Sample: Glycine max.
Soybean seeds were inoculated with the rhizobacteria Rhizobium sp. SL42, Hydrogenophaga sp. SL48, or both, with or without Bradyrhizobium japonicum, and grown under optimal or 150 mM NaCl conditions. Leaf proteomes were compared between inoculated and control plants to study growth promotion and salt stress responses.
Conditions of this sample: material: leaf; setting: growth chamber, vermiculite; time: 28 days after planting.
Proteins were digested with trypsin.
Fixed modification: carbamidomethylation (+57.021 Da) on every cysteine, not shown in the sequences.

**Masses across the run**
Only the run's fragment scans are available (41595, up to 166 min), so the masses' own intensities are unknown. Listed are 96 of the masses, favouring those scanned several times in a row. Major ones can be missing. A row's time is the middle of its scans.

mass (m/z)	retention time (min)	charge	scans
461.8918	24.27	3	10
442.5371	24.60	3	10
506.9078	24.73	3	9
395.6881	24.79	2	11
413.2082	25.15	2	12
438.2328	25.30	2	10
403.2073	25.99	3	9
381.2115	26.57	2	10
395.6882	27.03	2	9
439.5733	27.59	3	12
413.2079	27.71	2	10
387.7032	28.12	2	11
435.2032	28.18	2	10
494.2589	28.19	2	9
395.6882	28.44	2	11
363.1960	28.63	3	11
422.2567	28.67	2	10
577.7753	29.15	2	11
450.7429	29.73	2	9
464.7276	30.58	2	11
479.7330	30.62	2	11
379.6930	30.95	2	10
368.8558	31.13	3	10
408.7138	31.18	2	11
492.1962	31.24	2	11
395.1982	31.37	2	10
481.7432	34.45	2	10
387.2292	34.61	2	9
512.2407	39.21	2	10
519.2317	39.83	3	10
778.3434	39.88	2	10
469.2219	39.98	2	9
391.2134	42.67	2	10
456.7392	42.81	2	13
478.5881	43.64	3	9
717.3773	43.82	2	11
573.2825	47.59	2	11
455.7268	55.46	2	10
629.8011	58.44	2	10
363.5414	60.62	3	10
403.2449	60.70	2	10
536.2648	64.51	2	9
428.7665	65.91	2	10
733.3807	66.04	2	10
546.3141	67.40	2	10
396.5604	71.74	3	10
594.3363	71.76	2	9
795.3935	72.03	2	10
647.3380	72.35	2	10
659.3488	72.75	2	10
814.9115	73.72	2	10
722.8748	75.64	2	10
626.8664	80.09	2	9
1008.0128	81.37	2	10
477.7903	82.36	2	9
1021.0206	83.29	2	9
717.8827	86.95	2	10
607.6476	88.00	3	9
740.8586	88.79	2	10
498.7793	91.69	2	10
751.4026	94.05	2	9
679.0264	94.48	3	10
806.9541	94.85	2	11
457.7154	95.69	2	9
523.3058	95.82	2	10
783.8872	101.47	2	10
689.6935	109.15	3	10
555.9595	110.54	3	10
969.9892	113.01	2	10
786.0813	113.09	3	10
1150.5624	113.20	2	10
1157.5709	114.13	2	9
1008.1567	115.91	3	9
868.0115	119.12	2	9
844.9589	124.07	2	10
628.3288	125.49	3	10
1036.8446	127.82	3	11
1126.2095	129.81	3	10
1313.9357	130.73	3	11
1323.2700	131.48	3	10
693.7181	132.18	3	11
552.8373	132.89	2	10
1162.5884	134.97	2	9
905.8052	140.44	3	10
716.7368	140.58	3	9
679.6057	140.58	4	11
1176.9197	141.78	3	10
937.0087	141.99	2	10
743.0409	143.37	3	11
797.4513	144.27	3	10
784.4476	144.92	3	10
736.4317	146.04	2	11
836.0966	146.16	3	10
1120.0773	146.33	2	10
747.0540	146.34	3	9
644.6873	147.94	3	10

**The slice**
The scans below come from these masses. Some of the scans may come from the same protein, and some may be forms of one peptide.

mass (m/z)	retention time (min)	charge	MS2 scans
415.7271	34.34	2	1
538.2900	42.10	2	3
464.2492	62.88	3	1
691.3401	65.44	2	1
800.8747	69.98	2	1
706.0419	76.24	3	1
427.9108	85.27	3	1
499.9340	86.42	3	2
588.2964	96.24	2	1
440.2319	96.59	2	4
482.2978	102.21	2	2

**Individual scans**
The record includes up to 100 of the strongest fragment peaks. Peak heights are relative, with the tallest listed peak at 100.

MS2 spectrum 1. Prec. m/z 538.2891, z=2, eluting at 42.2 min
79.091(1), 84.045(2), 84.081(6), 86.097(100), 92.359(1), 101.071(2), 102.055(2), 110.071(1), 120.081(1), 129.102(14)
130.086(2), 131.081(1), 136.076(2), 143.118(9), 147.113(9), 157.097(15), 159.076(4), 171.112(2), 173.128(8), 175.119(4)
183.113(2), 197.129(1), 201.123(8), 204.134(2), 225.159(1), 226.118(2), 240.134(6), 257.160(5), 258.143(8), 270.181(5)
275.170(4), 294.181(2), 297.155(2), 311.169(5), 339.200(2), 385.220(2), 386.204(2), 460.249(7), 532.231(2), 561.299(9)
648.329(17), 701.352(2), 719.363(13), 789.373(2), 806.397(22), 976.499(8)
What it could be:
1) VGLSASTGQQK [secure, 99%]
Explained peaks:
| m/z | ion |
|---|---|
| 84.045 | imm Q-NH3 |
| 84.081 | imm K-NH3 |
| 86.097 | imm L/I |
| 101.071 | imm Q |
| 129.102 | a2+ |
| 130.086 | y1-NH3+ |
| 131.081 | int(SA-CO) |
| 143.118 | int(GL-CO) |
| 147.113 | y1+ |
| 157.097 | b2+ |
| 159.076 | int(SA) |
| 171.112 | int(GL) |
| 173.128 | int(LS-CO) |
| 183.113 | int(LS-H2O) |
| 201.123 | int(LS) |
| 257.160 | y2-H2O+ |
| 258.143 | y2-NH3+ |
| 270.181 | b3+ |
| 275.170 | y2+ |
| 339.200 | b4-H2O+ |
| 385.220 | y3-H2O+ |
| 386.204 | y3-NH3+ |
| 460.249 | y4+ |
| 561.299 | y5+ |
| 648.329 | y6+ |
| 701.352 | y7-H2O+ |
| 719.363 | y7+ |
| 789.373 | y8-NH3+ |
| 806.397 | y8+ |
| 976.499 | y10+ |

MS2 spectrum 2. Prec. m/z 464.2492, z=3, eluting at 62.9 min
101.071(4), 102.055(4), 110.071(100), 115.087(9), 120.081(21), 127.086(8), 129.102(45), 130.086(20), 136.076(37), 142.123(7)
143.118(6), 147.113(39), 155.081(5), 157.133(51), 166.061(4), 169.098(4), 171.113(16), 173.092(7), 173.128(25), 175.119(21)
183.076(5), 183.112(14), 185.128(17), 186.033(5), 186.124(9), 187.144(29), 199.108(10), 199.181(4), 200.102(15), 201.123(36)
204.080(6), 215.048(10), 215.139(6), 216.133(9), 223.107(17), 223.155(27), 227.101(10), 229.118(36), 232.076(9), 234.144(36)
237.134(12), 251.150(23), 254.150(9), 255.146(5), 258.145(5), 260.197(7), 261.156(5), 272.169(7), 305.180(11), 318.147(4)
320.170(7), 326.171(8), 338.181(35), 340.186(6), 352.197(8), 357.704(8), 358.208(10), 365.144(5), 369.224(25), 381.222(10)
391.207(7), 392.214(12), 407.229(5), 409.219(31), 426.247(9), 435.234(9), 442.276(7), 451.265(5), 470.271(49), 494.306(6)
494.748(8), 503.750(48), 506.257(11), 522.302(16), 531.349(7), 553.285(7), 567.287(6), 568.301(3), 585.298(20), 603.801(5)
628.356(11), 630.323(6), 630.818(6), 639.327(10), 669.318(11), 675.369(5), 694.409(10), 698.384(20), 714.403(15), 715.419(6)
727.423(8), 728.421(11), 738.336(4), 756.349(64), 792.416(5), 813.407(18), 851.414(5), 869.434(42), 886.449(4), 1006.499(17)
What it could be:
1) IATVHISYNSASK [secure, 99%]
Explained peaks:
| m/z | ion |
|---|---|
| 110.071 | imm H |
| 129.102 | y1-H2O+ |
| 130.086 | y1-NH3+ |
| 136.076 | imm Y |
| 147.113 | y1+ |
| 157.133 | a2+ |
| 185.128 | b2+ |
| 216.133 | y2-H2O+ |
| 234.144 | y2+ |
| 305.180 | y3+ |
| 320.170 | int(TVH-H2O) |
| 338.181 | int(TVH) |
| 365.144 | int(SYN) |
| 392.214 | y4+ |
| 409.219 | int(ATVH) |
| 451.265 | int(TVHI) |
| 494.306 | a5+ |
| 494.748 | y9-H2O++ |
| 503.750 | y9++ |
| 506.257 | y5+ |
| 522.302 | b5+ |
| 553.285 | y10++ |
| 630.323 | y12-H2O++ |
| 630.818 | y12-NH3++ |
| 639.327 | y12++ |
| 669.318 | y6+ |
| 738.336 | y7-H2O+ |
| 756.349 | y7+ |
| 869.434 | y8+ |
| 1006.499 | y9+ |

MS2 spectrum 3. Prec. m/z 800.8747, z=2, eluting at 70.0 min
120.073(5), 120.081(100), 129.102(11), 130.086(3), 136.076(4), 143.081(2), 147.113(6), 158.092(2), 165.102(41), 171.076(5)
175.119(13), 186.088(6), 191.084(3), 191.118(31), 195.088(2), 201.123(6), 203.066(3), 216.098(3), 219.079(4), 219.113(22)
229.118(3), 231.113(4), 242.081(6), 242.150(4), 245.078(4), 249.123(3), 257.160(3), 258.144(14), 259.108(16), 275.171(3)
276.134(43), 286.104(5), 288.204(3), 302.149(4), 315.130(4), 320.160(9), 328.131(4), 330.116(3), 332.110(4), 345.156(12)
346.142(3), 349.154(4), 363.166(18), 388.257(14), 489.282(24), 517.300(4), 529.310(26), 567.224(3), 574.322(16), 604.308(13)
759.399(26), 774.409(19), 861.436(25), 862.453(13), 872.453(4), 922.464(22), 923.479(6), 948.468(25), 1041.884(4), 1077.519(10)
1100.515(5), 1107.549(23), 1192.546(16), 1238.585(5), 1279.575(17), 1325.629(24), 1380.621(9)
What it could be:
1) FQSMGQYGQGELQK [secure, 99%]
Explained peaks:
| m/z | ion |
|---|---|
| 120.081 | imm F |
| 129.102 | y1-H2O+ |
| 130.086 | y1-NH3+ |
| 136.076 | imm Y |
| 147.113 | y1+ |
| 158.092 | int(GQ-CO) |
| 186.088 | int(GQ) |
| 191.084 | int(SM-CO) |
| 216.098 | int(QS) |
| 219.079 | int(SM) |
| 242.150 | int(LQ) |
| 257.160 | y2-H2O+ |
| 258.144 | y2-NH3+ |
| 259.108 | b2-NH3+ |
| 275.171 | y2+ |
| 276.134 | b2+ |
| 315.130 | int(QGE) |
| 345.156 | b3-H2O+ |
| 346.142 | b3-NH3+ |
| 349.154 | int(GQY) |
| 363.166 | b3+ |
| 388.257 | y3+ |
| 517.300 | y4+ |
| 574.322 | y5+ |
| 759.399 | y7+ |
| 922.464 | y8+ |
| 1107.549 | y10+ |
| 1238.585 | y11+ |
| 1325.629 | y12+ |

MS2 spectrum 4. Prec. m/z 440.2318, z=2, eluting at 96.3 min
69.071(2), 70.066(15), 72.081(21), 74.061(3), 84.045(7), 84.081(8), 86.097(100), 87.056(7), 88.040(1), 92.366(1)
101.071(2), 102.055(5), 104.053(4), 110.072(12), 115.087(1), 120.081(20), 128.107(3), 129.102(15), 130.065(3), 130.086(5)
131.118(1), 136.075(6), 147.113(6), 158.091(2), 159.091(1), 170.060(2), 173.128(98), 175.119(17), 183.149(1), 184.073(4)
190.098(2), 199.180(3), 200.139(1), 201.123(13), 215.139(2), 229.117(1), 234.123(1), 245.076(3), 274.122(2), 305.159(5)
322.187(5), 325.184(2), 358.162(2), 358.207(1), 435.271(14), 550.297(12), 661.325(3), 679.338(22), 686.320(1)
What it could be:
1) SLEDIFR [probable, 95%]
Explained peaks:
| m/z | ion |
|---|---|
| 84.045 | imm E-H2O |
| 86.097 | imm L/I |
| 88.040 | imm D |
| 102.055 | imm E |
| 120.081 | imm F |
| 158.091 | y1-NH3+ |
| 173.128 | a2+ |
| 175.119 | y1+ |
| 201.123 | b2+ |
| 229.117 | int(DI) |
| 245.076 | int(ED) |
| 305.159 | y2-NH3+ |
| 322.187 | y2+ |
| 358.162 | int(LED) |
| 435.271 | y3+ |
| 550.297 | y4+ |
| 661.325 | y5-H2O+ |
| 679.338 | y5+ |

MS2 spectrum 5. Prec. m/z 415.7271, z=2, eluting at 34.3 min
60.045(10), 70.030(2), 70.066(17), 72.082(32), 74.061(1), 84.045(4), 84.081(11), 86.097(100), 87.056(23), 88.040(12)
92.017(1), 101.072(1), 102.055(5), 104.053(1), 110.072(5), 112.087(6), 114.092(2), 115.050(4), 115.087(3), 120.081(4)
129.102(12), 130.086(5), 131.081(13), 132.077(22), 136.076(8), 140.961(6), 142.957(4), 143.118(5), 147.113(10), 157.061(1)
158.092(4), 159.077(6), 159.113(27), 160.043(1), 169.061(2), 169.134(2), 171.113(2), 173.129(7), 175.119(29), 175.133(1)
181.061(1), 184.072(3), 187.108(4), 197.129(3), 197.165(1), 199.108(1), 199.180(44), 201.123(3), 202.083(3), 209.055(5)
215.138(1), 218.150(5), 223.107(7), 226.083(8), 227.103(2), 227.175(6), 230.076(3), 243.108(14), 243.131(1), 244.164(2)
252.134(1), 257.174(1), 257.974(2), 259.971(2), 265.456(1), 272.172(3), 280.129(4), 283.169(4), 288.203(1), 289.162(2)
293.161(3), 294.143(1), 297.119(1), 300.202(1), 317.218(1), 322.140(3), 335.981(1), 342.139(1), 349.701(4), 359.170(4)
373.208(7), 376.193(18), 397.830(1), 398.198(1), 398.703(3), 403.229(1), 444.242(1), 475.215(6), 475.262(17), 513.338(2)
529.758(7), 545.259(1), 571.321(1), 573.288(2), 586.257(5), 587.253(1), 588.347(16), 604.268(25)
What it could be:
1) NQLVSNR [secure, 98%]
Explained peaks:
| m/z | ion |
|---|---|
| 60.045 | imm S |
| 72.082 | imm V |
| 84.045 | imm Q-NH3 |
| 86.097 | imm L/I |
| 87.056 | a1+ |
| 101.072 | imm Q |
| 112.087 | imm R-NH3 |
| 158.092 | y1-NH3+ |
| 175.119 | y1+ |
| 226.083 | b2-NH3+ |
| 243.108 | b2+ |
| 289.162 | y2+ |
| 349.701 | y6-H2O++ |
| 359.170 | y3-NH3+ |
| 376.193 | y3+ |
| 475.262 | y4+ |
| 571.321 | y5-NH3+ |
| 588.347 | y5+ |

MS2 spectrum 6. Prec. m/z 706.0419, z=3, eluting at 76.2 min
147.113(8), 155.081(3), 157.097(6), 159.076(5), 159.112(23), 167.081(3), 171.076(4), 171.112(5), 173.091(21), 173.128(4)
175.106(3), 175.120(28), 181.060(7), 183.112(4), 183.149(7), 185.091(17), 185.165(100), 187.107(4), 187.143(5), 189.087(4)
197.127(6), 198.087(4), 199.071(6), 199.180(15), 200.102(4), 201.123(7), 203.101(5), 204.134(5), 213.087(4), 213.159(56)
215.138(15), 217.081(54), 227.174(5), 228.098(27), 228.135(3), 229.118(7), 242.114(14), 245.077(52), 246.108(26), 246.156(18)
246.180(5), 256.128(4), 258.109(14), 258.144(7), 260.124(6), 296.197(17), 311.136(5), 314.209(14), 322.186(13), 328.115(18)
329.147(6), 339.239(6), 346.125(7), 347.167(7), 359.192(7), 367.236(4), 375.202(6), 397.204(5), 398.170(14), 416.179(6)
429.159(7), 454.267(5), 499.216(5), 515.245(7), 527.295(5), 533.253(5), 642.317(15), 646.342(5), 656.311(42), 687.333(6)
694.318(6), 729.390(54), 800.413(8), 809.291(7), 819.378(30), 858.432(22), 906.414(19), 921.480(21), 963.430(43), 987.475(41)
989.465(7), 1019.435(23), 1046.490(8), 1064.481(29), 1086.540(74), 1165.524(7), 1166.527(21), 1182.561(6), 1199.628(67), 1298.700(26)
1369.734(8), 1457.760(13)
What it could be:
1) VLTASSTSAVIVEEPKEEAR [secure, 99%]
Explained peaks:
| m/z | ion |
|---|---|
| 175.120 | y1+ |
| 185.165 | a2+ |
| 213.159 | b2+ |
| 228.098 | int(ASS-H2O) |
| 242.114 | int(TAS-H2O) |
| 246.108 | int(ASS) |
| 246.156 | y2+ |
| 258.144 | int(SAV) |
| 260.124 | int(TAS) |
| 296.197 | b3-H2O+ |
| 314.209 | b3+ |
| 359.192 | int(TSAV) |
| 367.236 | b4-H2O+ |
| 375.202 | y3+ |
| 454.267 | b5-H2O+ |
| 729.390 | y6+ |
| 800.413 | b9-H2O+ |
| 858.432 | y7+ |
| 987.475 | y8+ |
| 1086.540 | y9+ |
| 1199.628 | y10+ |
| 1298.700 | y11+ |
| 1369.734 | y12+ |
Another precursor seems to contribute: DETTGSYGNYFR (2+), giving b2+ 245.077, y2+ 322.186, b3+ 346.125, y5+ 656.311, y6+ 819.378, y7+ 906.414, y8+ 963.430, y9+ 1064.481, y10+ 1165.524

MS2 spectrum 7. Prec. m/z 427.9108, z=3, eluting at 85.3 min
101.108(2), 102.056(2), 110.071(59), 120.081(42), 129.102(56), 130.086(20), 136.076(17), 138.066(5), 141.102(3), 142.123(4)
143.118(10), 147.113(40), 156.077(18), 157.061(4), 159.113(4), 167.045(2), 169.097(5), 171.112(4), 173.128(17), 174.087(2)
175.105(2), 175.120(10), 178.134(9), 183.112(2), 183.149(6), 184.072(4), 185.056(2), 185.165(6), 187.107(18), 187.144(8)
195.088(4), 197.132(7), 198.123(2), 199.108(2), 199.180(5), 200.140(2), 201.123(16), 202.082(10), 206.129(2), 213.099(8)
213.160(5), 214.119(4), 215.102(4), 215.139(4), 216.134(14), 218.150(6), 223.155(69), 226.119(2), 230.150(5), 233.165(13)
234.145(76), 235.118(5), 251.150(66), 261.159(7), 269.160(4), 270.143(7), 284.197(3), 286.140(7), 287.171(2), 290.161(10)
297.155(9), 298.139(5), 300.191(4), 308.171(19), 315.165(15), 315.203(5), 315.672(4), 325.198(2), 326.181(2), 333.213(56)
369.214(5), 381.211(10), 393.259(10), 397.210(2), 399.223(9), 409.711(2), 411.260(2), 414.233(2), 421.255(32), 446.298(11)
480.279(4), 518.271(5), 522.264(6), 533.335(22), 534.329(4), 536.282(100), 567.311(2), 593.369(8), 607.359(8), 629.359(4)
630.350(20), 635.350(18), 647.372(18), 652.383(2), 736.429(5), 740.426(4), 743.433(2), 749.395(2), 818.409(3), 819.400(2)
What it could be:
1) HIGIDVNSIVSK [secure, 99%]
Explained peaks:
| m/z | ion |
|---|---|
| 101.108 | imm K |
| 110.071 | imm H |
| 129.102 | y1-H2O+ |
| 130.086 | y1-NH3+ |
| 143.118 | int(IG-CO) |
| 147.113 | y1+ |
| 159.113 | int(VS-CO) |
| 169.097 | int(VS-H2O) |
| 171.112 | int(IG) |
| 173.128 | int(SI-CO) |
| 174.087 | int(NS-CO) |
| 183.112 | int(SI-H2O) |
| 184.072 | int(NS-H2O) |
| 185.165 | int(IV-CO) |
| 187.107 | int(VS) |
| 201.123 | int(SI) |
| 202.082 | int(NS) |
| 213.160 | int(IV) |
| 214.119 | int(VN) |
| 215.102 | int(DV) |
| 215.139 | y4-NH3++ |
| 216.134 | y2-H2O+ |
| 223.155 | a2+ |
| 234.145 | y2+ |
| 251.150 | b2+ |
| 284.197 | int(IGI) |
| 286.140 | int(GID) |
| 290.161 | b3-H2O+ |
| 297.155 | int(NSI-H2O) |
| 300.191 | int(SIV) |
| 308.171 | b3+ |
| 315.165 | int(NSI) |
| 315.203 | y3-H2O+ |
| 315.672 | y6-NH3++ |
| 333.213 | y3+ |
| 393.259 | a4+ |
| 399.223 | int(IGID) |
| 409.711 | b8-H2O++ |
| 414.233 | int(VNSI) |
| 421.255 | b4+ |
| 446.298 | y4+ |
| 518.271 | b5-H2O+ |
| 536.282 | b5+ |
| 607.359 | a6+ |
| 629.359 | y6-H2O+ |
| 630.350 | y6-NH3+ |
| 635.350 | b6+ |
| 647.372 | y6+ |
| 749.395 | b7+ |
| 818.409 | b8-H2O+ |
| 819.400 | b8-NH3+ |

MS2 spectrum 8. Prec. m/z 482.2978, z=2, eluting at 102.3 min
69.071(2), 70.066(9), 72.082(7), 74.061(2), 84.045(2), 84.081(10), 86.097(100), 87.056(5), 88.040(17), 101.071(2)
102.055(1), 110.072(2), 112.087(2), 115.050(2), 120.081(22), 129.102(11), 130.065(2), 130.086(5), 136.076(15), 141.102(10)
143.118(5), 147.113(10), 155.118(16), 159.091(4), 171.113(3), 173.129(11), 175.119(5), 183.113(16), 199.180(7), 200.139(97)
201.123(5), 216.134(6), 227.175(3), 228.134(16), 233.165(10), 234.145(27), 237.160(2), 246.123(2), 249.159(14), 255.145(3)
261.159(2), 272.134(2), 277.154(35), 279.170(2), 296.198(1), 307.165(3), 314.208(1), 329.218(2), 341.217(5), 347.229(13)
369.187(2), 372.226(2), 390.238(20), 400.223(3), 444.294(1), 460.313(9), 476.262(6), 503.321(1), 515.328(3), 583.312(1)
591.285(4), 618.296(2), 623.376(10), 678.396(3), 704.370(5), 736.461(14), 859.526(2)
What it could be:
1) NILYLISK [secure, 99%]
Explained peaks:
| m/z | ion |
|---|---|
| 84.081 | imm K-NH3 |
| 86.097 | imm L/I |
| 87.056 | a1+ |
| 129.102 | y1-H2O+ |
| 130.086 | y1-NH3+ |
| 136.076 | imm Y |
| 147.113 | y1+ |
| 173.129 | int(IS-CO) |
| 183.113 | int(IS-H2O) |
| 199.180 | int(IL-CO) |
| 200.139 | a2+ |
| 201.123 | int(IS) |
| 216.134 | y2-H2O+ |
| 227.175 | int(IL) |
| 228.134 | b2+ |
| 234.145 | y2+ |
| 249.159 | int(LY-CO) |
| 277.154 | int(LY) |
| 296.198 | int(LIS-H2O) |
| 314.208 | int(LIS) |
| 329.218 | y3-H2O+ |
| 341.217 | b3+ |
| 347.229 | y3+ |
| 390.238 | int(ILY) |
| 460.313 | y4+ |
| 503.321 | int(ILYL) |
| 623.376 | y5+ |
| 736.461 | y6+ |

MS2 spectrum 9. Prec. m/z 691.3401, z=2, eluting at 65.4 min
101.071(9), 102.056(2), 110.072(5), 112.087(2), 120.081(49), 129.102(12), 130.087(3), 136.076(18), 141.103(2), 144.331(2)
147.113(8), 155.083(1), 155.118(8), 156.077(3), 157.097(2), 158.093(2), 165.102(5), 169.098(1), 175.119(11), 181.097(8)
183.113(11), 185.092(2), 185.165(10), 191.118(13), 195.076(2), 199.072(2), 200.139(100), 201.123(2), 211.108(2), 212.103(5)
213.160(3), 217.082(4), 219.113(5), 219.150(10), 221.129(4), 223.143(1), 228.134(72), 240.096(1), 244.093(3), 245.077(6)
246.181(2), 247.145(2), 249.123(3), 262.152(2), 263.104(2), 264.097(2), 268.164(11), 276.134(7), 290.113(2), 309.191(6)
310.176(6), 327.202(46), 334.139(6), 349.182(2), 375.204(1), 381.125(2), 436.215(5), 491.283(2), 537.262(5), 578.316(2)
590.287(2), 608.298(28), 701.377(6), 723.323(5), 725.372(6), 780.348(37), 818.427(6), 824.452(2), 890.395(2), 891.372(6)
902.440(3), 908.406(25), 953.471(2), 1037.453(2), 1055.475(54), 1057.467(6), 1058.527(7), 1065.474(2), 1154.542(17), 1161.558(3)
What it could be:
1) NLVFQGDATSSSR [secure, 99%]
Explained peaks:
| m/z | ion |
|---|---|
| 101.071 | imm Q |
| 112.087 | imm R-NH3 |
| 120.081 | imm F |
| 158.093 | y1-NH3+ |
| 175.119 | y1+ |
| 185.165 | int(LV-CO) |
| 200.139 | a2+ |
| 211.108 | b2-NH3+ |
| 213.160 | int(LV) |
| 219.150 | int(VF-CO) |
| 228.134 | b2+ |
| 244.093 | int(GDA) |
| 247.145 | int(VF) |
| 262.152 | y2+ |
| 276.134 | int(FQ) |
| 309.191 | b3-H2O+ |
| 310.176 | b3-NH3+ |
| 327.202 | b3+ |
| 349.182 | y3+ |
| 375.204 | int(VFQ) |
| 436.215 | y4+ |
| 537.262 | y5+ |
| 590.287 | y6-H2O+ |
| 608.298 | y6+ |
| 723.323 | y7+ |
| 780.348 | y8+ |
| 890.395 | y9-H2O+ |
| 891.372 | y9-NH3+ |
| 908.406 | y9+ |
| 1055.475 | y10+ |
| 1154.542 | y11+ |

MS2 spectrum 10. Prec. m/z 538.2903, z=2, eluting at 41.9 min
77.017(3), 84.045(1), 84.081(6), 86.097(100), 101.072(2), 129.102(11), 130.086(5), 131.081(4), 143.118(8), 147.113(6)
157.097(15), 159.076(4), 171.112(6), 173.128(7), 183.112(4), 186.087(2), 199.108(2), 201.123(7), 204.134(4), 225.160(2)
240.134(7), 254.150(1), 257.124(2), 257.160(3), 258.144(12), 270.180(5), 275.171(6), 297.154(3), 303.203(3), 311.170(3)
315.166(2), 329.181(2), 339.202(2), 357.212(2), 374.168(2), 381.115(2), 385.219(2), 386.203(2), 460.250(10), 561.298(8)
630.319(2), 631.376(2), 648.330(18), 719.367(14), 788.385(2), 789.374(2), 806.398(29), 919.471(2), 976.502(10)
Same precursor as scan 1 and at about the same time. The peaks in common include that scan's y1+, y2+, y4+, y5+, y6+, y7+, y8+ and y10+.
What it could be:
1) VGLSASTGQQK [secure, 99%]
Explained peaks:
| m/z | ion |
|---|---|
| 84.045 | imm Q-NH3 |
| 84.081 | imm K-NH3 |
| 86.097 | imm L/I |
| 101.072 | imm Q |
| 129.102 | a2+ |
| 130.086 | y1-NH3+ |
| 131.081 | int(SA-CO) |
| 143.118 | int(GL-CO) |
| 147.113 | y1+ |
| 157.097 | b2+ |
| 159.076 | int(SA) |
| 171.112 | int(GL) |
| 173.128 | int(LS-CO) |
| 183.112 | int(LS-H2O) |
| 186.087 | int(GQ) |
| 201.123 | int(LS) |
| 257.124 | int(QQ) |
| 257.160 | y2-H2O+ |
| 258.144 | y2-NH3+ |
| 270.180 | b3+ |
| 275.171 | y2+ |
| 329.181 | int(GLSA) |
| 339.202 | b4-H2O+ |
| 357.212 | b4+ |
| 374.168 | int(STGQ) |
| 385.219 | y3-H2O+ |
| 386.203 | y3-NH3+ |
| 460.250 | y4+ |
| 561.298 | y5+ |
| 630.319 | y6-H2O+ |
| 648.330 | y6+ |
| 719.367 | y7+ |
| 788.385 | y8-H2O+ |
| 789.374 | y8-NH3+ |
| 806.398 | y8+ |
| 976.502 | y10+ |

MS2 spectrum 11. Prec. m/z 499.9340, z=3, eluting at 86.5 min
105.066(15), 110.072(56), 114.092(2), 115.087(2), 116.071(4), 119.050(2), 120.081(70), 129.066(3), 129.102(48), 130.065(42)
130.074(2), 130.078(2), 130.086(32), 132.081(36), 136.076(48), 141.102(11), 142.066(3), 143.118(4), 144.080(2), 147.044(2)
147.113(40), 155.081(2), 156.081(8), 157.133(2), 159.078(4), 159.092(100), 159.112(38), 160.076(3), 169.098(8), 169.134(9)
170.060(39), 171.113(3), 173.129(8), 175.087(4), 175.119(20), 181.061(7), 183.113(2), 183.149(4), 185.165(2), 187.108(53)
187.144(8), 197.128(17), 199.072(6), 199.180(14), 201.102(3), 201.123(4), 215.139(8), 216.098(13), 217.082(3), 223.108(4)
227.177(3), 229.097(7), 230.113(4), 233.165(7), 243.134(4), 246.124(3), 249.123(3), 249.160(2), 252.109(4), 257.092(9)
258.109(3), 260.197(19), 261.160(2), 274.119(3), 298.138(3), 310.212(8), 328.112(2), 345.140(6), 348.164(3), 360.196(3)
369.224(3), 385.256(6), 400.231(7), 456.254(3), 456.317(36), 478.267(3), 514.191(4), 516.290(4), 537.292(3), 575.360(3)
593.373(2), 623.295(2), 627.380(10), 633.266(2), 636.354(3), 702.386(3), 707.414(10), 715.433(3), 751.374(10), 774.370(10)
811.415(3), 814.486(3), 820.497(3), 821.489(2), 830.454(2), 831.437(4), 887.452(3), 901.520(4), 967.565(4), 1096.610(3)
What it could be:
1) WSQEFINHPVIK [secure, 99%]
Explained peaks:
| m/z | ion |
|---|---|
| 110.072 | imm H |
| 120.081 | imm F |
| 129.102 | y1-H2O+ |
| 130.086 | y1-NH3+ |
| 147.113 | y1+ |
| 159.092 | imm W |
| 246.124 | a2+ |
| 260.197 | y2+ |
| 274.119 | b2+ |
| 310.212 | int(PVI) |
| 345.140 | int(SQE) |
| 456.317 | y4+ |
| 514.191 | b4-NH3+ |
| 593.373 | y5+ |
| 707.414 | y6+ |
| 820.497 | y7+ |
| 967.565 | y8+ |
| 1096.610 | y9+ |

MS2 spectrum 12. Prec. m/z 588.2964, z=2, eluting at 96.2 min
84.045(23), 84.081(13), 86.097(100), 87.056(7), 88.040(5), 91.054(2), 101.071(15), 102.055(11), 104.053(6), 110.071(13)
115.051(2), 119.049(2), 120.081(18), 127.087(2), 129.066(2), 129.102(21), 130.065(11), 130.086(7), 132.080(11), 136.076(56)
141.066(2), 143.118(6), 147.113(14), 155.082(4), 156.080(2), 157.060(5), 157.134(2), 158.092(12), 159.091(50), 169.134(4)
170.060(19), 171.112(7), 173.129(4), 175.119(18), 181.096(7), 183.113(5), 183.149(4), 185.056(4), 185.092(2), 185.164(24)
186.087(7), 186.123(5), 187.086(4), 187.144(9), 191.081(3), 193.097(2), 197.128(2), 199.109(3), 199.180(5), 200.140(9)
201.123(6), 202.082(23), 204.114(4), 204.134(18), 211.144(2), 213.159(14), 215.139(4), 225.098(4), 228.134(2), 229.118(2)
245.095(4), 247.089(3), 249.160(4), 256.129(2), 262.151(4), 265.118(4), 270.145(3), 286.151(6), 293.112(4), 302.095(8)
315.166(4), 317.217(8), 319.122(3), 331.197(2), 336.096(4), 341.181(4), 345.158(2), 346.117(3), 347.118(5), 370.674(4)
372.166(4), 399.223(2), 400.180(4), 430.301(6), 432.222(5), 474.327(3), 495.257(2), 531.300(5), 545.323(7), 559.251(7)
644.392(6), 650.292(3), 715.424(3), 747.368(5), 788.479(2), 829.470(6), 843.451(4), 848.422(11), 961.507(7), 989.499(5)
What it could be:
1) WCNAVDLLGK [secure, 99%]
Explained peaks:
| m/z | ion |
|---|---|
| 84.081 | imm K-NH3 |
| 86.097 | imm L/I |
| 87.056 | imm N |
| 88.040 | imm D |
| 129.102 | y1-H2O+ |
| 130.086 | y1-NH3+ |
| 147.113 | y1+ |
| 159.091 | imm W |
| 186.123 | y2-H2O+ |
| 204.134 | y2+ |
| 317.217 | y3+ |
| 319.122 | a2+ |
| 346.117 | int(CNA) |
| 347.118 | b2+ |
| 399.223 | int(AVDL) |
| 400.180 | int(NAVD) |
| 430.301 | y4+ |
| 495.257 | y9++ |
| 545.323 | y5+ |
| 644.392 | y6+ |
| 715.424 | y7+ |
| 829.470 | y8+ |
| 989.499 | y9+ |

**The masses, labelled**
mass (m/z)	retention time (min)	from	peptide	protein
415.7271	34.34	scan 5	NQLVSNR	atp8
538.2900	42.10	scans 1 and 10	VGLSASTGQQK	Legume lectin domain-containing protein (A0A0R0EBT5)
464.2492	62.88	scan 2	IATVHISYNSASK	Legume lectin domain-containing protein (A0A0R0EBT5)
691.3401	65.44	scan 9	NLVFQGDATSSSR	Legume lectin domain-containing protein (A0A0R0EBT5)
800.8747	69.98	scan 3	FQSMGQYGQGELQK	LOW protein: ammonium transporter 1-like protein (C6TCG5)
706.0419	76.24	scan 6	VLTASSTSAVIVEEPKEEAR	LOW protein: ammonium transporter 1-like protein (C6TCG5)
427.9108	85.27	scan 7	HIGIDVNSIVSK	Legume lectin domain-containing protein (A0A0R0EBT5)
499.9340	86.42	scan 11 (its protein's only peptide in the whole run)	WSQEFINHPVIK	GSTU4 (rests on one peptide)
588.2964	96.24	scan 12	WCNAVDLLGK	atp8
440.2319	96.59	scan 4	SLEDIFR	atp8
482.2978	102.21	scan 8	NILYLISK	atp8

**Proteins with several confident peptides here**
- Scans 1, 2, 7, 9 and 10: 4 peptides of Legume lectin domain-containing protein (LOC100305701, A0A0R0EBT5). These scans cover residues 23-35, 141-152, 164-176 and 208-218 of its 235 residues.
- Scans 3 and 6: 2 peptides of LOW protein: ammonium transporter 1-like protein (LOC100797094, C6TCG5). These scans cover residues 169-182 and 193-212 of its 307 residues.
- Scans 4, 5, 8 and 12: 4 peptides of H(+)-transporting two-sector ATPase (atp8, M1FIU8). These scans cover residues 45-51, 62-68, 88-97 and 119-126 of its 160 residues.